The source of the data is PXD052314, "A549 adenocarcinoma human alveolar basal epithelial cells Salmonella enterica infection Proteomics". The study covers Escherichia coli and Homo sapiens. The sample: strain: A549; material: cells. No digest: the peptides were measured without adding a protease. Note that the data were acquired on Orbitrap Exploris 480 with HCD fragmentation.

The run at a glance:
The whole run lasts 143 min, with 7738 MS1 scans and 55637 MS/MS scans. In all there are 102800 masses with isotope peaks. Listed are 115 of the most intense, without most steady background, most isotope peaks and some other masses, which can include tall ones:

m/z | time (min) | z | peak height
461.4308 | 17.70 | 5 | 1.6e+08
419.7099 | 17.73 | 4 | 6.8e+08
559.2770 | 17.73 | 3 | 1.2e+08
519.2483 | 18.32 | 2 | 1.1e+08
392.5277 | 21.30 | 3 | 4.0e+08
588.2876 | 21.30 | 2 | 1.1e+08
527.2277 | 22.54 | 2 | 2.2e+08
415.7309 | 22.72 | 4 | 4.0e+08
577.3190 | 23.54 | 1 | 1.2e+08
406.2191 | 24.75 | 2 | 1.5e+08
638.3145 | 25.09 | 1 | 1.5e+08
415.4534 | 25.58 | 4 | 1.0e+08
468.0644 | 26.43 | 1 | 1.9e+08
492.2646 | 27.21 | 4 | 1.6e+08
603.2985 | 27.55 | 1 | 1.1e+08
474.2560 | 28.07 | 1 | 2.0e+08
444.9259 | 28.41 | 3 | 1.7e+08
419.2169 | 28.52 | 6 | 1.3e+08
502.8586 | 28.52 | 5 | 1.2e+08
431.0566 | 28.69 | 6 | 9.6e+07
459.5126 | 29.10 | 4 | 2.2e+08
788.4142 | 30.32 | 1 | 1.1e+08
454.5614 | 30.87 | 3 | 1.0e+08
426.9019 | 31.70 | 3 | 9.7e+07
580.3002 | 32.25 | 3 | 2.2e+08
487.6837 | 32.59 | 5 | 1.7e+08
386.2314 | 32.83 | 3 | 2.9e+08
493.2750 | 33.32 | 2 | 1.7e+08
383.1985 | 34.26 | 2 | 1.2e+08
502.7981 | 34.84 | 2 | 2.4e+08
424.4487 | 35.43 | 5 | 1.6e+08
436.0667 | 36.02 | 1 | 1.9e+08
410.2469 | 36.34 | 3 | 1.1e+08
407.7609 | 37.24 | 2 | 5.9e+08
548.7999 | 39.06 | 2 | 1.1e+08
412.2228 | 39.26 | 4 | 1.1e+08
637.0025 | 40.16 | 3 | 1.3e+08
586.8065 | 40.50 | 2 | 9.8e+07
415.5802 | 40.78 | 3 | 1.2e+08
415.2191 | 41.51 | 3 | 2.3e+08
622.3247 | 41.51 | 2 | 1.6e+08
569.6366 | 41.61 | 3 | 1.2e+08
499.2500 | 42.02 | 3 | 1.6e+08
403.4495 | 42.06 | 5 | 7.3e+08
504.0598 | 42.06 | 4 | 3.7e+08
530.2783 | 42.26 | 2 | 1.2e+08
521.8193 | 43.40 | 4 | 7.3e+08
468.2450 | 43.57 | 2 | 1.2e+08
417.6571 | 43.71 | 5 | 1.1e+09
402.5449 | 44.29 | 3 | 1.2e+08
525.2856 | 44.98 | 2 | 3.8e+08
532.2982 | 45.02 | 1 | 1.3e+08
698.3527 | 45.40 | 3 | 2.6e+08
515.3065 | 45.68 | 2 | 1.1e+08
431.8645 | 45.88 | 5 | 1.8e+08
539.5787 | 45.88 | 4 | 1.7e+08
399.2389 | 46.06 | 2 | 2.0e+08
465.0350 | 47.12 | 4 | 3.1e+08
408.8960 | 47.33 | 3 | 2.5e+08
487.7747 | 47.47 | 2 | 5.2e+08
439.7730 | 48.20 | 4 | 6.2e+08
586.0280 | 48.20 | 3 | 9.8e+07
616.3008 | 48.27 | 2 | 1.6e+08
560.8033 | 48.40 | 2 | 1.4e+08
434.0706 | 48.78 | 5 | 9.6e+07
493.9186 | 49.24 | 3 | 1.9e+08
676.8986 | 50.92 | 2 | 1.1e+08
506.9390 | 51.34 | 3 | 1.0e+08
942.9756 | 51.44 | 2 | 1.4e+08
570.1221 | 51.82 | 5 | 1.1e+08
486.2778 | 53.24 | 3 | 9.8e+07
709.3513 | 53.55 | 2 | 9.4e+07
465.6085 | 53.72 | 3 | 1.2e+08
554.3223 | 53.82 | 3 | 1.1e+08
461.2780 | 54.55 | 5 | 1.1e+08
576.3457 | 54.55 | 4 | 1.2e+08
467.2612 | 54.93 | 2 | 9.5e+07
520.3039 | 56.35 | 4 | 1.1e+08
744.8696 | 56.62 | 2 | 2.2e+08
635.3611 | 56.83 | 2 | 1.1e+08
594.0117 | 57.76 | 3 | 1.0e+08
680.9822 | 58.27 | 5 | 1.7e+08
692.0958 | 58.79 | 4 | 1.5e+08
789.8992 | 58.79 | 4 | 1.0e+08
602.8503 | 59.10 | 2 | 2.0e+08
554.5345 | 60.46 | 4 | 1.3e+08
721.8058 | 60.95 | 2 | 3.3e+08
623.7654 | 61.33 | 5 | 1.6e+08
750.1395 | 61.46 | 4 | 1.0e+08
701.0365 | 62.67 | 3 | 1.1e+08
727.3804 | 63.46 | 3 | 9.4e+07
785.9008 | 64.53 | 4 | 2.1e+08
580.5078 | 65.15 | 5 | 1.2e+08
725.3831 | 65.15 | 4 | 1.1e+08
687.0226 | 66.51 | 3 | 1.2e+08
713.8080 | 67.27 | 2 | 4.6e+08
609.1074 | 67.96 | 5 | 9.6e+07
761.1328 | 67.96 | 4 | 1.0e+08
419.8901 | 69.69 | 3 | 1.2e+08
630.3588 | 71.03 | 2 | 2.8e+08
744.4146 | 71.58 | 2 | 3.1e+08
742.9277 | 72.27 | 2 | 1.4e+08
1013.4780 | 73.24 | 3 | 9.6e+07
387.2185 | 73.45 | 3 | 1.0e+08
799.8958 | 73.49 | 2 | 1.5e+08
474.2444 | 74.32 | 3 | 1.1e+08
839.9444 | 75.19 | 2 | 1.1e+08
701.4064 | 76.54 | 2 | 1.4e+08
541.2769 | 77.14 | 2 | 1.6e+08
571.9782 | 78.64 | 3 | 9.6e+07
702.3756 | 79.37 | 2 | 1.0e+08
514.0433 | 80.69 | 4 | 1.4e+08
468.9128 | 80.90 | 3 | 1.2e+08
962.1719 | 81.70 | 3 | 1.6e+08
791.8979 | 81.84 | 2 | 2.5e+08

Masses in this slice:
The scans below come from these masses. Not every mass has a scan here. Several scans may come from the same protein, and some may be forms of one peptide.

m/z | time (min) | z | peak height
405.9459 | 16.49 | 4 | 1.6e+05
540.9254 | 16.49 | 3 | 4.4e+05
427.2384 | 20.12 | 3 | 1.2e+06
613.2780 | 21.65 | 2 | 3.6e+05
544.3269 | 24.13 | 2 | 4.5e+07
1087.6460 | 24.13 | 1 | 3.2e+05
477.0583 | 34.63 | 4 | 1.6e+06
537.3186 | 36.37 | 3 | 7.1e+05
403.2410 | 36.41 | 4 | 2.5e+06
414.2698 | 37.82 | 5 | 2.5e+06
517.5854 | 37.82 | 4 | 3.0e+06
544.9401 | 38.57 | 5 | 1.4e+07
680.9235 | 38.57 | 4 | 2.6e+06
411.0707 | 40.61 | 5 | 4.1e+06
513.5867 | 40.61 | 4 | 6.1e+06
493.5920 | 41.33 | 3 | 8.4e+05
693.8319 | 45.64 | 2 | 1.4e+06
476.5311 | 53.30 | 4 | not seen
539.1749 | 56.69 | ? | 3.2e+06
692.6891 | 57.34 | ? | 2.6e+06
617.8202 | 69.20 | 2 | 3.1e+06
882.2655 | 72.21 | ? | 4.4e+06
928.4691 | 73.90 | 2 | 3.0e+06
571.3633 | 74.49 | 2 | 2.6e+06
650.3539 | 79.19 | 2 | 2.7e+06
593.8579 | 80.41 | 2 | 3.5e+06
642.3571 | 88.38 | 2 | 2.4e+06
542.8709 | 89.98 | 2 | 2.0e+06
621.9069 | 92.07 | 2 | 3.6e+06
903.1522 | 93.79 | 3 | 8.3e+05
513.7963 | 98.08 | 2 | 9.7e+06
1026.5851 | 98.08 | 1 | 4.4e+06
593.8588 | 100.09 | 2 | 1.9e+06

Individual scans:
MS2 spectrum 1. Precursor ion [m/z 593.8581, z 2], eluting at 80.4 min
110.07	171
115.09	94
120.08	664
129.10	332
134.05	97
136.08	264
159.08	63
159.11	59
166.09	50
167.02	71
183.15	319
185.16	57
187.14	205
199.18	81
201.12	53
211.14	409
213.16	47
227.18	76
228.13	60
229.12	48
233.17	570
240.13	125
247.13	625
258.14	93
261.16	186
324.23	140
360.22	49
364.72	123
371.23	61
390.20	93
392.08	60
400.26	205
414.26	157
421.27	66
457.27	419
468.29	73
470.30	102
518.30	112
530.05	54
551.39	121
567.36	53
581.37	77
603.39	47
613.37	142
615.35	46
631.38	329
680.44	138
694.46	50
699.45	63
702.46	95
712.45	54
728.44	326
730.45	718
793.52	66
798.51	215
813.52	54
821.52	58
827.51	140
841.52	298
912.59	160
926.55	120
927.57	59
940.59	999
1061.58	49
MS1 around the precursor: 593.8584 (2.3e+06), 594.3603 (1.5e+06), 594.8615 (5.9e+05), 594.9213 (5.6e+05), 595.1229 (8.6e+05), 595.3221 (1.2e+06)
Proposed sequence: FIEKLVPLLD 99%
Protein: 6-phosphogluconate dehydrogenase, decarboxylating (PGD, P52209)
Ions assigned: 120.08 Imm-F, 134.05 y1, 183.15 int(PL-CO), 185.16 int(LV-CO), 199.18 int(LL-CO), 211.14 int(PL), 213.16 int(LV), 227.18 int(LL), 229.12 y2-H2O, 233.17 a2, 240.13 int(EK-H2O), 247.13 y2, 258.14 int(EK), 261.16 b2, 324.23 int(PLL), 371.23 int(IEK), 390.20 b3, 414.26 b7++, 457.27 y4, 470.30 int(EKLV), 518.30 b4, 603.39 a5, 613.37 b5-H2O, 631.38 b5, 702.46 a6, 730.45 b6, 827.51 b7, 912.59 a8, 926.55 y8, 940.59 b8

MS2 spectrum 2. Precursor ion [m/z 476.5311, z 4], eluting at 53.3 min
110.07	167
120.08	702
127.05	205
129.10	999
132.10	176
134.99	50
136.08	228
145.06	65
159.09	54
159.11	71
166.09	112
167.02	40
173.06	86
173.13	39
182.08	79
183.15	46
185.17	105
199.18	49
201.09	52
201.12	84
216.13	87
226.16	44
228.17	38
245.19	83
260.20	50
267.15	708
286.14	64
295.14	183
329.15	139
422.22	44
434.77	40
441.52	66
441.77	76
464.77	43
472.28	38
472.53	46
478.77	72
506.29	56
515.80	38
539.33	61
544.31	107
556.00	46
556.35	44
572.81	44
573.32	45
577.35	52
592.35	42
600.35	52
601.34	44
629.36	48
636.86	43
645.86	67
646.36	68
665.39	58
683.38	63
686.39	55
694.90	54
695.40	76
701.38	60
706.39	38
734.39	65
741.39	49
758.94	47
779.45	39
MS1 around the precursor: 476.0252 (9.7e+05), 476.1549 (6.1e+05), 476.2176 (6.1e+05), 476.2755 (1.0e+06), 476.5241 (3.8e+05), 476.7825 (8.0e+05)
Proposed sequence: KGTKVVGAQSLKEMVSKL 90%
Protein: 6-phosphogluconate dehydrogenase, decarboxylating (PGD, P52209)
Ions assigned: 132.10 y1, 260.20 y2, 472.28 prec-NH3++++, 472.53 prec-NH3++++ iso1, 572.81 y10-H2O++, 573.32 y10-NH3++, 577.35 y5, 592.35 y17+++, 636.86 y12-H2O++, 645.86 y12++, 646.36 y12++ iso1, 686.39 y13-H2O++, 695.40 y13++, 706.39 y6

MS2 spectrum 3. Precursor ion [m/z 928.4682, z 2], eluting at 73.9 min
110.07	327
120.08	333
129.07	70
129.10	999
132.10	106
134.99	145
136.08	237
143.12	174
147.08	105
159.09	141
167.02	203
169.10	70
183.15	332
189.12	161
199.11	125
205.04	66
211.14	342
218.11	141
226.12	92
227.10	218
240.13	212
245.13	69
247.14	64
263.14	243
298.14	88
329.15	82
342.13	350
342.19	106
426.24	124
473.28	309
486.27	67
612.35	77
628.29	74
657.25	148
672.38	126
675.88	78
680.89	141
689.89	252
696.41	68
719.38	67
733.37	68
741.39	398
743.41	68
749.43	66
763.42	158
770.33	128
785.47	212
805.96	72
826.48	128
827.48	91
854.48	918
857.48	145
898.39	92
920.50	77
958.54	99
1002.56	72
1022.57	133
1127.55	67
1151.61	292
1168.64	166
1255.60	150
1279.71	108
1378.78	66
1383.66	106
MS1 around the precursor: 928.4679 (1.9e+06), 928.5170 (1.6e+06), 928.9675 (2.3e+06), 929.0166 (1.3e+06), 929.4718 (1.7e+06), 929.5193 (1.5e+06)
Proposed sequence: GAPEDWELKTQQPLML 90%
Protein: Tubulin-specific chaperone E (TBCE, Q15813)
Ions assigned: 129.07 b2, 132.10 y1, 159.09 Imm-W, 226.12 b3, 263.14 y2, 473.28 y4, 898.39 b8, 958.54 y8, 1127.55 b10, 1255.60 b11, 1383.66 b12

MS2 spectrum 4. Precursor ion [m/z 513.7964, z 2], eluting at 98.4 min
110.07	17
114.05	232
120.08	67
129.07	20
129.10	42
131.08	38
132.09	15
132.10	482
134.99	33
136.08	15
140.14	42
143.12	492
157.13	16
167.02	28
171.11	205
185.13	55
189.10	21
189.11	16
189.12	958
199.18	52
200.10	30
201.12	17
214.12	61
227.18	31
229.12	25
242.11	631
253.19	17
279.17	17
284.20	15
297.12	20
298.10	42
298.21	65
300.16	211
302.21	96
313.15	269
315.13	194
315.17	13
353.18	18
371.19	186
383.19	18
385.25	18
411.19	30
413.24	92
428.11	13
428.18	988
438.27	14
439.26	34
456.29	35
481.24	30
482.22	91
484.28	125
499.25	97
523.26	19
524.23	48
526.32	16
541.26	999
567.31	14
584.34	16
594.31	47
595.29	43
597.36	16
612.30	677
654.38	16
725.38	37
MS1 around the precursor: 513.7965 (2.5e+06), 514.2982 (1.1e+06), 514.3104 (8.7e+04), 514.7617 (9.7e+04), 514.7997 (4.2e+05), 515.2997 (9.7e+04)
Proposed sequence: [Acetyl]-AQADIALIGL 99%
Protein: 6-phosphogluconate dehydrogenase, decarboxylating (PGD, P52209)
Ions assigned: 114.05 b1, 132.10 y1, 157.13 int(IA-CO), 171.11 y2-H2O, 185.13 int(IA), 189.12 y2, 199.18 int(LI-CO), 200.10 int(QA), 201.12 int(DI-CO), 214.12 a2, 227.18 int(LI), 229.12 int(DI), 242.11 b2, 284.20 y3-H2O, 298.21 int(IAL), 300.16 int(ADI), 302.21 y3, 313.15 b3, 315.13 int(QAD), 371.19 int(ADIA), 413.24 int(DIAL), 428.18 b4, 524.23 b5-NH3, 541.26 b5, 612.30 b6, 725.38 b7

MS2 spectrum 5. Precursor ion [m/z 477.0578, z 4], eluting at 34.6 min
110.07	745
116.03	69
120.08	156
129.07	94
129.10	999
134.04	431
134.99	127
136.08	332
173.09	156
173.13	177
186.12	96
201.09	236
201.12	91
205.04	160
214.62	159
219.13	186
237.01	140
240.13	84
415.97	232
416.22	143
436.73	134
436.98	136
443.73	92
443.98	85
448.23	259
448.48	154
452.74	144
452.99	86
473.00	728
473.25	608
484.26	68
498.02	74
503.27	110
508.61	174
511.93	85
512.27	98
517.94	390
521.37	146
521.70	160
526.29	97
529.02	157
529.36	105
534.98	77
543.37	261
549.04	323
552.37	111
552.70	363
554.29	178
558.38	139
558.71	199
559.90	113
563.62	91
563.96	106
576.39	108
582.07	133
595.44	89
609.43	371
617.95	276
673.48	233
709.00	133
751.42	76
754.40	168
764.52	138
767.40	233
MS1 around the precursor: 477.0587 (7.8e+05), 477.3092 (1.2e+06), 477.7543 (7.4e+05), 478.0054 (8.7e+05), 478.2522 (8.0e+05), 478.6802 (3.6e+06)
Proposed sequence: KKPRRIILLVKAGQAVD 90%
Protein: 6-phosphogluconate dehydrogenase, decarboxylating (PGD, P52209)
Ions assigned: 116.03 y1-H2O, 129.10 b2++, 134.04 y1, 473.00 b12+++, 558.38 b15+++, 559.90 b9++, 609.43 b10++, 673.48 b11++, 709.00 b12++

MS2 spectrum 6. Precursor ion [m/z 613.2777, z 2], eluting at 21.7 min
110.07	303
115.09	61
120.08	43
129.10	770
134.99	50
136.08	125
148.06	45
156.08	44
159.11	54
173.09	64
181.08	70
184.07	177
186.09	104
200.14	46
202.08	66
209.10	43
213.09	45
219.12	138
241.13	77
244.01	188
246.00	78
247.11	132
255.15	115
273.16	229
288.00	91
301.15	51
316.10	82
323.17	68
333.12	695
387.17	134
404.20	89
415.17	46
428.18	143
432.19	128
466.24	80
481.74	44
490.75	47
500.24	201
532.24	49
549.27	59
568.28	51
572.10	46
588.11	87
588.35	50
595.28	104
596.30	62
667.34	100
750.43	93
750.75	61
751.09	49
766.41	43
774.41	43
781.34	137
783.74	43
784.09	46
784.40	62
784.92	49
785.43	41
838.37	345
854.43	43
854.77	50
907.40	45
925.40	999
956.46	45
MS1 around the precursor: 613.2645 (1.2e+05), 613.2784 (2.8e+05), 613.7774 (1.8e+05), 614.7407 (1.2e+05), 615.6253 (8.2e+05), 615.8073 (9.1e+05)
Proposed sequence: GSGVSGGEEGARY 99%
Protein: 6-phosphogluconate dehydrogenase, decarboxylating (PGD, P52209)
Ions assigned: 136.08 Imm-Y, 184.07 b3-H2O, 202.08 b3, 273.16 a4, 301.15 b4, 466.24 y4, 532.24 y11-H2O++, 595.28 y5, 781.34 y7, 838.37 y8, 907.40 y9-H2O, 925.40 y9

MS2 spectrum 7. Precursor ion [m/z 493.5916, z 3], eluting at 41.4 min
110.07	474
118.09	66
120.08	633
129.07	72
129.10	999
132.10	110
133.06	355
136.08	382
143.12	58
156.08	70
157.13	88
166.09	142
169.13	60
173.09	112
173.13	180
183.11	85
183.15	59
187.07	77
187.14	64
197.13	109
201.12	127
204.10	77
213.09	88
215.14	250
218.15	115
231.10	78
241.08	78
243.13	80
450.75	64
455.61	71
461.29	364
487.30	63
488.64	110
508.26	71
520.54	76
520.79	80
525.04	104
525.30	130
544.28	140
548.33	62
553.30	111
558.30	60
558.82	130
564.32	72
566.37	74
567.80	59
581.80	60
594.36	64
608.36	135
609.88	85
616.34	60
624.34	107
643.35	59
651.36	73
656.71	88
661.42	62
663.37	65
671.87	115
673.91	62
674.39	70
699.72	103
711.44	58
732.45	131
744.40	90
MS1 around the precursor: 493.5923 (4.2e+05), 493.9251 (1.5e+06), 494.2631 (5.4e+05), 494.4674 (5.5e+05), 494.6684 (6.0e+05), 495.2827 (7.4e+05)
Proposed sequence: NRTVSKVDDFLAN 99%
Protein: 6-phosphogluconate dehydrogenase, decarboxylating (PGD, P52209)
Ions assigned: 120.08 Imm-F, 133.06 y1, 187.07 y2-NH3, 204.10 y2, 450.75 b8++, 508.26 b9++, 558.30 b5, 581.80 b10++

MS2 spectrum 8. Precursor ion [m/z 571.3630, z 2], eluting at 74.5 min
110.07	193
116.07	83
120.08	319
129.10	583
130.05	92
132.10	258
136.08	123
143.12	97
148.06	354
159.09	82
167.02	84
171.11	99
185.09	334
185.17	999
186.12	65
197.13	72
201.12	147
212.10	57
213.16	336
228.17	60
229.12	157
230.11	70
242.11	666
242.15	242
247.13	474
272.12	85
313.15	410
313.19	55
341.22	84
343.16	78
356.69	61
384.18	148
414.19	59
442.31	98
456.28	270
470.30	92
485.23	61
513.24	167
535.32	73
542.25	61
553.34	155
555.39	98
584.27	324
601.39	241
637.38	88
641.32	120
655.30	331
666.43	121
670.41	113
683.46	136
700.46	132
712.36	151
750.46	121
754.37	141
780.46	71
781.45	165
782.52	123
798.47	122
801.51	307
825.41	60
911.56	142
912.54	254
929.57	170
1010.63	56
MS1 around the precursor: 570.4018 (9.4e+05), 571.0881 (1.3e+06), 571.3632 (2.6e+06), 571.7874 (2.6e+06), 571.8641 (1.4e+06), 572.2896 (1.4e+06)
Proposed sequence: VLQTVKLLDL 99%
Protein: Tubulin-specific chaperone E (TBCE, Q15813)
Ions assigned: 132.10 y1, 185.17 a2, 213.16 b2, 229.12 y2-H2O, 247.13 y2, 341.22 b3, 456.28 y8-H2O++, 470.30 int(KLLD), 601.39 y5, 700.46 y6, 782.52 b7, 801.51 y7, 911.56 y8-H2O, 912.54 y8-NH3, 929.57 y8, 1010.63 b9

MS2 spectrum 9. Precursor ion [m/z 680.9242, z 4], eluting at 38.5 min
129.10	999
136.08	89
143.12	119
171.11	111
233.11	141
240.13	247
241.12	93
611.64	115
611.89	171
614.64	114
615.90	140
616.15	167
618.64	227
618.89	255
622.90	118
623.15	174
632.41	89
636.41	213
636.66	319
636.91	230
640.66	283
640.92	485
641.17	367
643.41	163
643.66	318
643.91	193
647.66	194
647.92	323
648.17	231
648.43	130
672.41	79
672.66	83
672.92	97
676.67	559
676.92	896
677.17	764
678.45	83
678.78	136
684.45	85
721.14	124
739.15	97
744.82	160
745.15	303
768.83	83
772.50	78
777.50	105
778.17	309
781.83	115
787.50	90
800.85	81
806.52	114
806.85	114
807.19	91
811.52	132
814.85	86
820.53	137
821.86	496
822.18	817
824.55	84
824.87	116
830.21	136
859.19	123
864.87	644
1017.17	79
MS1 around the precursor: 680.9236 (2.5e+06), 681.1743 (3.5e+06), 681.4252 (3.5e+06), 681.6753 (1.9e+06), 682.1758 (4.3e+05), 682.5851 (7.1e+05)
Compared with scan 5, the neutral mass is about 815.47 Da heavier. Shifted by that mass, divided by the ion's charge: scan 5's b10++ to 1017.17 (b17++ here), b12+++ to 744.82 (b19+++ here), b15+++ to 830.21 (b22+++ here).
Proposed sequence: KEMVSKLKKPRRIILLVKAGQAVD 90%
Protein: 6-phosphogluconate dehydrogenase, decarboxylating (PGD, P52209)
Ions assigned: 233.11 y2, 240.13 b2-H2O, 241.12 b2-NH3, 676.67 prec-NH3++++, 676.92 prec-NH3++++ iso1, 677.17 prec-NH3++++ iso2, 678.45 b17+++, 678.78 b17+++ iso1, 721.14 b18+++, 744.82 b19+++, 745.15 y20+++, 778.17 y21+++, 806.52 b21+++, 821.86 y22+++, 822.18 y22+++ iso1, 830.21 b22+++, 864.87 y23+++, 1017.17 b17++

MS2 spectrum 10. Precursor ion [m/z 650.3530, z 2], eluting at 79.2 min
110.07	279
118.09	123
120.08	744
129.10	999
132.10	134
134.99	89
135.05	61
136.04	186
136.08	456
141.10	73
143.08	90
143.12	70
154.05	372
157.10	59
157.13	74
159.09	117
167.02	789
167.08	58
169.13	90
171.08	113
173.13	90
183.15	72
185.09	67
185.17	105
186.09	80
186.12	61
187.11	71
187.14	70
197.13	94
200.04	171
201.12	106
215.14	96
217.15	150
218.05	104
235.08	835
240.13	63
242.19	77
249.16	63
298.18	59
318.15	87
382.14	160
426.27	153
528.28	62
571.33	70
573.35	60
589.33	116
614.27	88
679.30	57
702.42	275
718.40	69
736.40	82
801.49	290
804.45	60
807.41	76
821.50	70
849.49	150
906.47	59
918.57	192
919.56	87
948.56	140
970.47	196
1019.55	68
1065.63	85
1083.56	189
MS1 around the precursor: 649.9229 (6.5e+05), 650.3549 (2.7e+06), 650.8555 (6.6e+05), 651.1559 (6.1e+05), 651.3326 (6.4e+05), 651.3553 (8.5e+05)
Proposed sequence: SM[Oxidation]FPSLKYLVV 99%
Protein: Tubulin-specific chaperone E (TBCE, Q15813)
Ions assigned: 118.09 y1, 120.08 Imm-F, 136.08 Imm-Y, 171.08 b2-CH4SO, 217.15 y2, 235.08 b2, 298.18 int(PSL), 318.15 b3-CH4SO, 382.14 b3, 426.27 int(PSLK), 589.33 int(PSLKY), 679.30 b6, 702.42 int(PSLKYL), 807.41 b7, 821.50 y7, 906.47 b8-CH4SO, 918.57 y8, 970.47 b8, 1019.55 b9-CH4SO, 1065.63 y9, 1083.56 b9

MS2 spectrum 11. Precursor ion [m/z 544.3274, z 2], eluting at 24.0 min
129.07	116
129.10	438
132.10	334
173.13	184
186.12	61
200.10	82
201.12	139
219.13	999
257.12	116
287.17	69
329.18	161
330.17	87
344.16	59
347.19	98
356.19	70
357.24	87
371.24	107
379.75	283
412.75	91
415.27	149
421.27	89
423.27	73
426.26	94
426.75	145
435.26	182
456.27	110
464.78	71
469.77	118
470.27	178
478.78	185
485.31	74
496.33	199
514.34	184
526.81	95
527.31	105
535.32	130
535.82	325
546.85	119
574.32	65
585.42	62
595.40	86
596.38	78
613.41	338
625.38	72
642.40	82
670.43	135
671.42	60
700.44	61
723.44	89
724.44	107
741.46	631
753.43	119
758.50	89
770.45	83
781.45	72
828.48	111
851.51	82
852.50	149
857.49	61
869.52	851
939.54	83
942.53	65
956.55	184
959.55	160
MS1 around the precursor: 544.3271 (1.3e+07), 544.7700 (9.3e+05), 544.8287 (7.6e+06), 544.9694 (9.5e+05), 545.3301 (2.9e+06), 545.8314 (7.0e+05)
Proposed sequence: KGTKVVGAQSL 99%
Protein: 6-phosphogluconate dehydrogenase, decarboxylating (PGD, P52209)
Ions assigned: 129.07 int(GA), 132.10 y1, 186.12 b2, 200.10 int(AQ), 201.12 y2-H2O, 219.13 y2, 257.12 int(GAQ), 287.17 b3, 329.18 y3-H2O, 330.17 y3-NH3, 344.16 int(GAQS), 347.19 y3, 356.19 int(VGAQ), 371.24 b8++, 415.27 b4, 426.26 b9-H2O++, 426.75 b9-NH3++, 435.26 b9++, 469.77 b10-H2O++, 470.27 b10-NH3++, 478.78 b10++, 496.33 b5-H2O, 514.34 b5, 535.32 prec-H2O++, 535.82 prec-NH3++, 574.32 y6, 595.40 b6-H2O, 596.38 b6-NH3, 613.41 b6, 670.43 b7, 723.44 b8-H2O, 724.44 b8-NH3, 741.46 b8, 851.51 b9-H2O, 852.50 b9-NH3, 869.52 b9, 939.54 b10-NH3, 942.53 y10-NH3, 956.55 b10, 959.55 y10

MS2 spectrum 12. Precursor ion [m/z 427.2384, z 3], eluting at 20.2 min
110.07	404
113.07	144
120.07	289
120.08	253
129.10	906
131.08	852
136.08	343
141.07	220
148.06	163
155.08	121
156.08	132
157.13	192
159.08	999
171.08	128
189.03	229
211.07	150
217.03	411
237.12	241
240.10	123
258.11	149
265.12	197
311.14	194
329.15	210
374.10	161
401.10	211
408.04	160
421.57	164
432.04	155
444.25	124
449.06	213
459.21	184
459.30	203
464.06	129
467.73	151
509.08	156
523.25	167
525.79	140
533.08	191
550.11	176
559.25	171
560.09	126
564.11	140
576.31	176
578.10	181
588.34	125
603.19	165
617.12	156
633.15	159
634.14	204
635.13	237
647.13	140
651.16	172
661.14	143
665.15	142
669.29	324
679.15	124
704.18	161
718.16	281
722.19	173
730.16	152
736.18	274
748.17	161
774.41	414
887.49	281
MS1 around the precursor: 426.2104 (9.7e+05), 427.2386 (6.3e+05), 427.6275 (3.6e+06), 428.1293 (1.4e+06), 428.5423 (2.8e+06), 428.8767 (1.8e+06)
Proposed sequence: KTYLGEEGKRV 90%
Protein: N-terminal Xaa-Pro-Lys N-methyltransferase 1 (NTMT1, Q9BV86)
Ions assigned: 136.08 Imm-Y, 421.57 prec-NH3+++, 444.25 y8++, 459.30 y4, 525.79 y9++, 576.31 y10++, 588.34 y5, 774.41 y7, 887.49 y8

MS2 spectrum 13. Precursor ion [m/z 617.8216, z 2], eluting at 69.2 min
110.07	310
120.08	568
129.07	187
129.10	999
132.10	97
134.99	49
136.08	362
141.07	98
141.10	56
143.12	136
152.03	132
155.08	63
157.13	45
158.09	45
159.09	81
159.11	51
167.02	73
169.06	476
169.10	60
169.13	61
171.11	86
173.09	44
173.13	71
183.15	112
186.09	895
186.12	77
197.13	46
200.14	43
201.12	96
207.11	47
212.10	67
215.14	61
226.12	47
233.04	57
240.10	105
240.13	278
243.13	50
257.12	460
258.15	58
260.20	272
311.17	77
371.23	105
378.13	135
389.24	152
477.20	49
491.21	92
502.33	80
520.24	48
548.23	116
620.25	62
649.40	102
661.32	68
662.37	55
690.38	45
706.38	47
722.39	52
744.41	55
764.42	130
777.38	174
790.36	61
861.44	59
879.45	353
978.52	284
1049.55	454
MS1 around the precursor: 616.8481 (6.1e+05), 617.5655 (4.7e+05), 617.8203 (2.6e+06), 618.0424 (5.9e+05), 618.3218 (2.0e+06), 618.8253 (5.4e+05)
Proposed sequence: GQAVDDFIEKL 99%
Protein: 6-phosphogluconate dehydrogenase, decarboxylating (PGD, P52209)
Ions assigned: 120.08 Imm-F, 132.10 y1, 143.12 int(AV-CO), 158.09 a2, 169.06 b2-NH3, 171.11 int(AV), 186.09 b2, 215.14 int(IE-CO), 240.10 b3-NH3, 243.13 int(IE), 257.12 b3, 260.20 y2, 371.23 y3-H2O, 378.13 int(DDF), 389.24 y3, 477.20 int(VDDF), 491.21 int(DDFI), 502.33 y4, 649.40 y5, 764.42 y6, 861.44 y7-H2O, 879.45 y7, 978.52 y8, 1049.55 y9

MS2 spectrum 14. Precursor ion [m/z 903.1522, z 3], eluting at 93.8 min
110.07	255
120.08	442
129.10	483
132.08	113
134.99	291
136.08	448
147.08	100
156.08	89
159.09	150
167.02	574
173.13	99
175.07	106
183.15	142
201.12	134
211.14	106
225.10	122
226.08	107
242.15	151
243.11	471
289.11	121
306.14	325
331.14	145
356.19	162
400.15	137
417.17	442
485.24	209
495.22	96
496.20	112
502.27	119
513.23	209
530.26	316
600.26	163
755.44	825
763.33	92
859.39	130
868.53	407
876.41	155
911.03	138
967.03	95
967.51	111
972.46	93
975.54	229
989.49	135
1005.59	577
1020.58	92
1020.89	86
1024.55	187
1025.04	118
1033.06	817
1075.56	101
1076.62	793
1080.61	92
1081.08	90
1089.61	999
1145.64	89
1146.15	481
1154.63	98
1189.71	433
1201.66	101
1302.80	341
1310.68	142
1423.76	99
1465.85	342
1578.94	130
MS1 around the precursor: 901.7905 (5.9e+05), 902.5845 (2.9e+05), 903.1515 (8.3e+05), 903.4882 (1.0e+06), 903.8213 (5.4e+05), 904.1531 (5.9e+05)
Proposed sequence: SSNQLIDENQLYLIAHLPRLEQL 99%
Protein: Tubulin-specific chaperone E (TBCE, Q15813)
Ions assigned: 110.07 Imm-H, 136.08 Imm-Y, 147.08 a2, 175.07 b2, 183.15 int(LP-CO), 211.14 int(LP), 242.15 y2-H2O, 243.11 int(NQ), 289.11 b3, 356.19 int(NQL), 400.15 b4-NH3, 417.17 b4, 485.24 int(ENQL), 502.27 a5, 513.23 b5-NH3, 530.26 b5, 755.44 y6, 868.53 y7, 911.03 y15++, 967.03 y16-NH3++, 975.54 y16++, 1005.59 y8, 1024.55 y17-NH3++, 1033.06 y17++, 1076.62 y9, 1080.61 y18-H2O++, 1081.08 y18-NH3++, 1089.61 y18++, 1146.15 y19++, 1189.71 y10, 1201.66 y20-NH3++, 1302.80 y11, 1465.85 y12, 1578.94 y13

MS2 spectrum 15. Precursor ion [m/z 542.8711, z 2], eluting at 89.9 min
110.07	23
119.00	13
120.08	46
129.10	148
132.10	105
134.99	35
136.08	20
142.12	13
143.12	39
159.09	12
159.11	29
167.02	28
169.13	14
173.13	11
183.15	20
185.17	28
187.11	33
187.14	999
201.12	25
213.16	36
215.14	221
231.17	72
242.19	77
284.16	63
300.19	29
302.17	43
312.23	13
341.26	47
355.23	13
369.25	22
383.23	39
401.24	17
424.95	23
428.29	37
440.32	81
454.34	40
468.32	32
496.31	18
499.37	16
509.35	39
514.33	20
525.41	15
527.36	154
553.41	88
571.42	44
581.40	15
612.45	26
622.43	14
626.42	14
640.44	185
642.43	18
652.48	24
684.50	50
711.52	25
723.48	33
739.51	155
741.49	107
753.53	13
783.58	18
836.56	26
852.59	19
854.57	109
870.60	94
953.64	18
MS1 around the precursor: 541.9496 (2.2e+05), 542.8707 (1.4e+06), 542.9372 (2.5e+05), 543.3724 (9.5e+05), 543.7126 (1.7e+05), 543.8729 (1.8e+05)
Proposed sequence: TLSVLKVLVL 99%
Protein: Tubulin-specific chaperone E (TBCE, Q15813)
Ions assigned: 132.10 y1, 159.11 int(SV-CO), 173.13 int(LS-CO), 187.11 int(SV), 187.14 a2, 201.12 int(LS), 213.16 y2-H2O, 215.14 b2, 231.17 y2, 242.19 int(LK), 284.16 b3-H2O, 300.19 int(LSV), 302.17 b3, 312.23 int(VLV), 341.26 int(VLK), 383.23 b4-H2O, 401.24 b4, 428.29 int(SVLK), 440.32 int(VLKV), 454.34 int(LKVL), 468.32 b9-H2O++, 496.31 b5-H2O, 514.33 b5, 571.42 y5, 684.50 y6, 723.48 b7-H2O, 741.49 b7, 836.56 b8-H2O, 852.59 y8-H2O, 854.57 b8, 870.60 y8, 953.64 b9

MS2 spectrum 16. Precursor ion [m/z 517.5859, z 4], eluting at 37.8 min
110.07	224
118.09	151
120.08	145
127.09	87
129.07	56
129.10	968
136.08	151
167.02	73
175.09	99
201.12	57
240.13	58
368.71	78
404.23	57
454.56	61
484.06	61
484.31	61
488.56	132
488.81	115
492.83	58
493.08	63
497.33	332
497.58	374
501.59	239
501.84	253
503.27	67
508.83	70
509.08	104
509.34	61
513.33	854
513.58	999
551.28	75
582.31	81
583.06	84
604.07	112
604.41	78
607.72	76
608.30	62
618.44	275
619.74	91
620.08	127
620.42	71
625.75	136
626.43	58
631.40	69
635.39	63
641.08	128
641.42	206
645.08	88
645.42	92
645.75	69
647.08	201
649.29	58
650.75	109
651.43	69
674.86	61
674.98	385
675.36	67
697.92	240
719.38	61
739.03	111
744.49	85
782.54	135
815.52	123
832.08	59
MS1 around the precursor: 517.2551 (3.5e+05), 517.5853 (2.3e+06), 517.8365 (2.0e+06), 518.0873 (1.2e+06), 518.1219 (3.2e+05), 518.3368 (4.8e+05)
Proposed sequence: KEM[Oxidation]VSKLKKPRRIILLV 99%
Protein: 6-phosphogluconate dehydrogenase, decarboxylating (PGD, P52209)
Ions assigned: 118.09 y1, 240.13 b2-H2O, 501.59 prec-CH4SO++++, 501.84 prec-CH4SO++++ iso1, 513.33 prec-NH3++++, 513.58 prec-NH3++++ iso1, 604.07 y15+++, 618.44 y10++, 647.08 y16+++, 650.75 b16+++, 674.98 y11++, 719.38 b6, 739.03 y12++, 782.54 y13++, 832.08 y14++

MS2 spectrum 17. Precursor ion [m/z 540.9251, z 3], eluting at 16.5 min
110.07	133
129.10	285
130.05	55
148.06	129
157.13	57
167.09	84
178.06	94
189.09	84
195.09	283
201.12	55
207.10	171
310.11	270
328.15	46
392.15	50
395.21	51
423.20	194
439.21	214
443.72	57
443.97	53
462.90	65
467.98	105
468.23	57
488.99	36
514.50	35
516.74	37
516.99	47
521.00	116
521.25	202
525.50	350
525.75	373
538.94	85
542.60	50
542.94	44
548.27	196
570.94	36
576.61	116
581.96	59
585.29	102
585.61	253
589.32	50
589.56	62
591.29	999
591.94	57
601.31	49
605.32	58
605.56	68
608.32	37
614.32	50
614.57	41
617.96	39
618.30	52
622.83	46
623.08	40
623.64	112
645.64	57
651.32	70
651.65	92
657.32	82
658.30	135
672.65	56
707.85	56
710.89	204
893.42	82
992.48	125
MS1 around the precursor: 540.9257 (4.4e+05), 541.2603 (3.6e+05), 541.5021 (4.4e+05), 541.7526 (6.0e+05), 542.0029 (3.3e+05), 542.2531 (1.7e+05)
Proposed sequence: GHDLPASEKHQDVTS 99%
Protein: Molybdenum cofactor sulfurase (MOCOS, Q96EN8)
Ions assigned: 110.07 Imm-H, 167.09 a2, 189.09 y2-H2O, 195.09 b2, 207.10 y2, 310.11 b3, 395.21 a4, 423.20 b4, 468.23 b9++, 591.29 b6, 658.30 b12++, 707.85 b13++

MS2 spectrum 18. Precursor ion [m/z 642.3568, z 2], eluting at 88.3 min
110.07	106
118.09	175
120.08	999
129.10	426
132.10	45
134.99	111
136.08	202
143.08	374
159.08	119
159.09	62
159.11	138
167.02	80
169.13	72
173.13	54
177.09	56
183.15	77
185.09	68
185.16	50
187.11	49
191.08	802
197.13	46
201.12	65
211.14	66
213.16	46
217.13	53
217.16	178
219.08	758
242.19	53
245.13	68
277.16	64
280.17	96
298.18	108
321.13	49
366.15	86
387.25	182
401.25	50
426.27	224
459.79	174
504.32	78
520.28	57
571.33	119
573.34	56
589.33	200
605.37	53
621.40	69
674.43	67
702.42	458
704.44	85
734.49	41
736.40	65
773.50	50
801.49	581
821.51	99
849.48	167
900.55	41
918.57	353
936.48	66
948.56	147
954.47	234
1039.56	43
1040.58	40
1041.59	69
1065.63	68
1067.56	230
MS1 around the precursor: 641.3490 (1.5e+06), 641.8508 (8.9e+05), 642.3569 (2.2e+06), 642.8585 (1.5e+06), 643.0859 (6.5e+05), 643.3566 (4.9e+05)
Compared with scan 10, the neutral mass is about 15.99 Da lighter. Shared peaks include scan 10's y1, y2, y7, y8 and y9. Shifted by that mass: that scan's b2 to 219.08, b3 to 366.15, b8 to 954.47, b9 to 1067.56.
Proposed sequence: SMFPSLKYLVV 99%
Protein: Tubulin-specific chaperone E (TBCE, Q15813)
Ions assigned: 118.09 y1, 120.08 Imm-F, 136.08 Imm-Y, 173.13 int(SL-CO), 185.09 int(PS), 185.16 int(LV-CO), 191.08 a2, 201.12 int(SL), 213.16 int(LV), 217.13 int(FP-CO), 217.16 y2, 219.08 b2, 242.19 int(LK), 245.13 int(FP), 277.16 int(YL), 280.17 int(PSL-H2O), 298.18 int(PSL), 366.15 b3, 426.27 int(PSLK), 459.79 y8++, 504.32 int(KYLV), 589.33 int(PSLKY), 621.40 y5, 702.42 int(PSLKYL), 734.49 y6, 821.51 y7, 900.55 y8-H2O, 918.57 y8, 936.48 b8-H2O, 954.47 b8, 1039.56 a9, 1065.63 y9, 1067.56 b9

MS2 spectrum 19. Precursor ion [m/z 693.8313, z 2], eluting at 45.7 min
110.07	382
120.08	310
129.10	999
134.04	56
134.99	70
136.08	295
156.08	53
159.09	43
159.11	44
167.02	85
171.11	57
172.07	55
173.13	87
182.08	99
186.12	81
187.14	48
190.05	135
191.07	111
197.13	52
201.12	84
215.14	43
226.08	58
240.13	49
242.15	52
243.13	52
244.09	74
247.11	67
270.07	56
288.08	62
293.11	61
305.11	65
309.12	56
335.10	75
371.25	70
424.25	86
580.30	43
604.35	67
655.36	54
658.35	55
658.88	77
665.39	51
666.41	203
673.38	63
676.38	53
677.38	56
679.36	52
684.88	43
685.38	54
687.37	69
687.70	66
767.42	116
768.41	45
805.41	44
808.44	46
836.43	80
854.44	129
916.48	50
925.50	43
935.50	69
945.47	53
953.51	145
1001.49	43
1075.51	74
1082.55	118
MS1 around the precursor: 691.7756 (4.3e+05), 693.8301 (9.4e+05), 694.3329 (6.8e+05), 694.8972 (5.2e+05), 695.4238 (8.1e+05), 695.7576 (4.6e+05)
Proposed sequence: KSLQFYSVENGD 99%
Protein: Tubulin-specific chaperone E (TBCE, Q15813)
Ions assigned: 120.08 Imm-F, 134.04 y1, 136.08 Imm-Y, 191.07 y2, 288.08 y3-NH3, 305.11 y3, 604.35 b5, 767.42 b6, 836.43 b7-H2O, 854.44 b7, 935.50 b8-H2O, 953.51 b8, 1082.55 b9

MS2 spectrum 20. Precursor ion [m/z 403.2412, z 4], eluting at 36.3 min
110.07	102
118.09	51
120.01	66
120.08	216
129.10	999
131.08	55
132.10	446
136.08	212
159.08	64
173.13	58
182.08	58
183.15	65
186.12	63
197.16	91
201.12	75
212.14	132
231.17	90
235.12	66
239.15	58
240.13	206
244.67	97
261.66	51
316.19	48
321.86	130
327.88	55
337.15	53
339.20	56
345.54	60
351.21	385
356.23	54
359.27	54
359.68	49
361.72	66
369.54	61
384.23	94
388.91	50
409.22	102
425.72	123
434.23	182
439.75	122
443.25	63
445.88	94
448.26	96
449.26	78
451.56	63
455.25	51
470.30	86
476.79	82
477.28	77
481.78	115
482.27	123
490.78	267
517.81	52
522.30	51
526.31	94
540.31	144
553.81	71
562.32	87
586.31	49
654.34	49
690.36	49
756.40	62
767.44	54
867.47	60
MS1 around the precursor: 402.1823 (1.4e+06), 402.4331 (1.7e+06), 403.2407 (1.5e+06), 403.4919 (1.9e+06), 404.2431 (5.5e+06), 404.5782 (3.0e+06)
Proposed sequence: KIKYPHQLDQKVL 98%
Protein: Tubulin-specific chaperone E (TBCE, Q15813)
Ions assigned: 110.07 Imm-H, 132.10 y1, 136.08 Imm-Y, 231.17 y2, 356.23 int(QKV), 359.27 y3, 384.23 b6++, 439.75 b7-NH3++, 448.26 b7++, 470.30 y4-NH3, 481.78 y8-H2O++, 482.27 y8-NH3++, 490.78 y8++, 553.81 b9-NH3++, 562.32 b9++

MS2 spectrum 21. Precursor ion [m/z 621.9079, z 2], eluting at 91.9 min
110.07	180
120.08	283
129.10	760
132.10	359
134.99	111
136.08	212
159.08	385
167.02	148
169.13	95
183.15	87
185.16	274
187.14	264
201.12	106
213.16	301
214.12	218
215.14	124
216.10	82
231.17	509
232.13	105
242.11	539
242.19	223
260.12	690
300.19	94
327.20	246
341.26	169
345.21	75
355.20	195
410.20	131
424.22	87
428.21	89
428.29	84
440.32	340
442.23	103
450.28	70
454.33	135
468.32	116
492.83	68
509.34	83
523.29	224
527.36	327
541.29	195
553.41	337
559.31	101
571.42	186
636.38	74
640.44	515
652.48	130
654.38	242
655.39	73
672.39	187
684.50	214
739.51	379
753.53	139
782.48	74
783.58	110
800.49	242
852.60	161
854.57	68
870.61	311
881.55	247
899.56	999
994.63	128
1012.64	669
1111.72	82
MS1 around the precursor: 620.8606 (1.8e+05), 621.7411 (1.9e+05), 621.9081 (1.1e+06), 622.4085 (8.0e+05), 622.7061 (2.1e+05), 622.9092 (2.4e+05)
Relative to scan 15, this peptide measures about 158.07 Da heavier. The peaks in common include scan 15's y1, y2, y5, y6 and y8. Moved by the same mass: scan 15's b4 to 559.31 (b6 here), b5 to 672.39 (b7 here), b7 to 899.56 (b9 here), b8 to 1012.64 (b10 here).
Proposed sequence: TGTLSVLKVLVL 99%
Protein: Tubulin-specific chaperone E (TBCE, Q15813)
Ions assigned: 132.10 y1, 159.08 b2, 187.14 int(TL-CO), 201.12 int(LS), 213.16 y2-H2O, 215.14 int(TL), 231.17 y2, 232.13 a3, 242.11 b3-H2O, 242.19 int(LK), 260.12 b3, 300.19 int(LSV), 341.26 int(VLK), 355.20 b4-H2O, 428.29 int(SVLK), 440.32 int(VLKV), 442.23 b5-H2O, 450.28 b9++, 559.31 b6, 571.42 y5, 654.38 b7-H2O, 672.39 b7, 684.50 y6, 782.48 b8-H2O, 800.49 b8, 852.60 y8-H2O, 870.61 y8, 881.55 b9-H2O, 899.56 b9, 994.63 b10-H2O, 1012.64 b10

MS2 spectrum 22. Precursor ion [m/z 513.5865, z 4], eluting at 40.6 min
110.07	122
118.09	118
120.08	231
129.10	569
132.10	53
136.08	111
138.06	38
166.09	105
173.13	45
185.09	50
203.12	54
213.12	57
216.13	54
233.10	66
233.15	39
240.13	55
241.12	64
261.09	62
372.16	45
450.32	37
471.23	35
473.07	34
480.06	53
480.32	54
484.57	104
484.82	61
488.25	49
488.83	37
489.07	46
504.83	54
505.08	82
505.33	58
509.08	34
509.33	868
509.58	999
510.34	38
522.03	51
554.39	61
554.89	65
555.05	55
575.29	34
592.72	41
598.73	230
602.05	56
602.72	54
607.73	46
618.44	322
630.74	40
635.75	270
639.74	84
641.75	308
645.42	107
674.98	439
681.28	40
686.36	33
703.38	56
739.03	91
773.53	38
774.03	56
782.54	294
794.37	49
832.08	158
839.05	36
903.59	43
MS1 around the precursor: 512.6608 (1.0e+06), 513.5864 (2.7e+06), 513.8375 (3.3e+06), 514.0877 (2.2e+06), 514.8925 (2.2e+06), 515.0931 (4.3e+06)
Relative to scan 16, the neutral mass is about 16.00 Da lighter. Shared peaks include scan 16's y1, y10++, y11++, y12++, y13++ and y14++. Shifted by that mass, divided by the ion's charge: scan 16's b6 to 703.38, b16+++ to 645.42, y15+++ to 598.73, y16+++ to 641.75.
Proposed sequence: KEMVSKLKKPRRIILLV 99%
Protein: 6-phosphogluconate dehydrogenase, decarboxylating (PGD, P52209)
Ions assigned: 118.09 y1, 216.13 int(SK), 233.10 int(EM-CO), 240.13 b2-H2O, 241.12 b2-NH3, 261.09 int(EM), 372.16 b3-NH3, 450.32 y11+++, 471.23 b4-NH3, 488.25 b4, 509.08 prec-H2O++++, 509.33 prec-NH3++++, 509.58 prec-NH3++++ iso1, 522.03 y13+++, 554.39 y9++, 554.89 y9++ iso1, 555.05 y14+++, 598.73 y15+++, 607.73 b15+++, 618.44 y10++, 641.75 y16+++, 645.42 b16+++, 674.98 y11++, 686.36 b6-NH3, 703.38 b6, 739.03 y12++, 773.53 y13-H2O++, 774.03 y13-NH3++, 782.54 y13++, 832.08 y14++

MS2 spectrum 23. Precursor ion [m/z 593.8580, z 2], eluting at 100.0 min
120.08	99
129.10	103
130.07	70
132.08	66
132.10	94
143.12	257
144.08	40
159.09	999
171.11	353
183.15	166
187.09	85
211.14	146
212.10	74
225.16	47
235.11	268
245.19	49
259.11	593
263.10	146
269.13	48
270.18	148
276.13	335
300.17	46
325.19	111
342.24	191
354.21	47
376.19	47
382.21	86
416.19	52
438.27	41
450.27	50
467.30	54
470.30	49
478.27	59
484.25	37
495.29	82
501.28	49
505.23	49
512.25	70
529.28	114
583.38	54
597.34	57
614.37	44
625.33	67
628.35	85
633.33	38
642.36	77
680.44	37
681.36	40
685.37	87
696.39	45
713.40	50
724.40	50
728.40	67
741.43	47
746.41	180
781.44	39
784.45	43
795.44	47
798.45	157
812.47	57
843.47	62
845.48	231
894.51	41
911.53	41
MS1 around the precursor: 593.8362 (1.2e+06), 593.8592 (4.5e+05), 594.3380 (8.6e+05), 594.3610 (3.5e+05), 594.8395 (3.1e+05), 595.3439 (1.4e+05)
Proposed sequence: DFIEKLVPLL 99%
Protein: 6-phosphogluconate dehydrogenase, decarboxylating (PGD, P52209)
Ions assigned: 120.08 Imm-F, 132.10 y1, 235.11 a2, 245.19 y2, 263.10 b2, 342.24 y3, 376.19 b3, 505.23 b4, 633.33 b5, 728.40 b6-H2O, 746.41 b6, 845.48 b7

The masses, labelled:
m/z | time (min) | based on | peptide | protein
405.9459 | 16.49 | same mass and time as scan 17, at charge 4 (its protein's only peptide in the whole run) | GHDLPASEKHQDVTS | MOCOS (rests on one peptide)
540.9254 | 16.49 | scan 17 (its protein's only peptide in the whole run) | GHDLPASEKHQDVTS | MOCOS (rests on one peptide)
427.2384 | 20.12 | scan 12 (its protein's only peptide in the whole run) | KTYLGEEGKRV | NTMT1 (rests on one peptide)
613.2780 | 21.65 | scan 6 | GSGVSGGEEGARY | PGD
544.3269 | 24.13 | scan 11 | KGTKVVGAQSL | PGD
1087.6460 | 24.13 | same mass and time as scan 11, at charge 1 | KGTKVVGAQSL | PGD
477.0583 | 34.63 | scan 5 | KKPRRIILLVKAGQAVD | PGD
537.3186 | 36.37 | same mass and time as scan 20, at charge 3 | KIKYPHQLDQKVL | TBCE
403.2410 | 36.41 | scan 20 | KIKYPHQLDQKVL | TBCE
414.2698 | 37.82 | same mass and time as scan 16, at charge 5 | KEM[Oxidation]VSKLKKPRRIILLV | PGD
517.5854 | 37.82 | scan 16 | KEM[Oxidation]VSKLKKPRRIILLV | PGD
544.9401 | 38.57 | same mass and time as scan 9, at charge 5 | KEMVSKLKKPRRIILLVKAGQAVD | PGD
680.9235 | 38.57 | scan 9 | KEMVSKLKKPRRIILLVKAGQAVD | PGD
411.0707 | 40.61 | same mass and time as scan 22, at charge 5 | KEMVSKLKKPRRIILLV | PGD
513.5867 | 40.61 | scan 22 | KEMVSKLKKPRRIILLV | PGD
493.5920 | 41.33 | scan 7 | NRTVSKVDDFLAN | PGD
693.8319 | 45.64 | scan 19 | KSLQFYSVENGD | TBCE
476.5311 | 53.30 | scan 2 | KGTKVVGAQSLKEMVSKL | PGD
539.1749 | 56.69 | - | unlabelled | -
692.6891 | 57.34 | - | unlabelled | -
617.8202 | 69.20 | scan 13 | GQAVDDFIEKL | PGD
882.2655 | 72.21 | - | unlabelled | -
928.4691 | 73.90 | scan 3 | GAPEDWELKTQQPLML | TBCE
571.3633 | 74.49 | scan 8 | VLQTVKLLDL | TBCE
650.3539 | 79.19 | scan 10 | SM[Oxidation]FPSLKYLVV | TBCE
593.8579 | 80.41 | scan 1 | FIEKLVPLLD | PGD
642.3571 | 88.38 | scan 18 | SMFPSLKYLVV | TBCE
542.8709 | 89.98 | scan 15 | TLSVLKVLVL | TBCE
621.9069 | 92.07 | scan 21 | TGTLSVLKVLVL | TBCE
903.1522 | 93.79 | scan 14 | SSNQLIDENQLYLIAHLPRLEQL | TBCE
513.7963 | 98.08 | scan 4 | [Acetyl]-AQADIALIGL | PGD
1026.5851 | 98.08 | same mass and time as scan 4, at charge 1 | [Acetyl]-AQADIALIGL | PGD
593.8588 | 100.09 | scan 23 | DFIEKLVPLL | PGD

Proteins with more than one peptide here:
- Scans 1, 2, 4, 5, 6, 7, 9, 11, 13, 16, 22 and 23: 11 peptides of 6-phosphogluconate dehydrogenase, decarboxylating (PGD, P52209). These scans cover residues 2-11, 33-45, 48-93 and 125-137 of its 483 residues.
- Scans 3, 8, 10, 14, 15, 18, 19, 20 and 21: 8 peptides of Tubulin-specific chaperone E (TBCE, Q15813). These scans cover residues 200-211, 250-282, 304-314, 426-441, 449-461 and 510-521 of its 527 residues.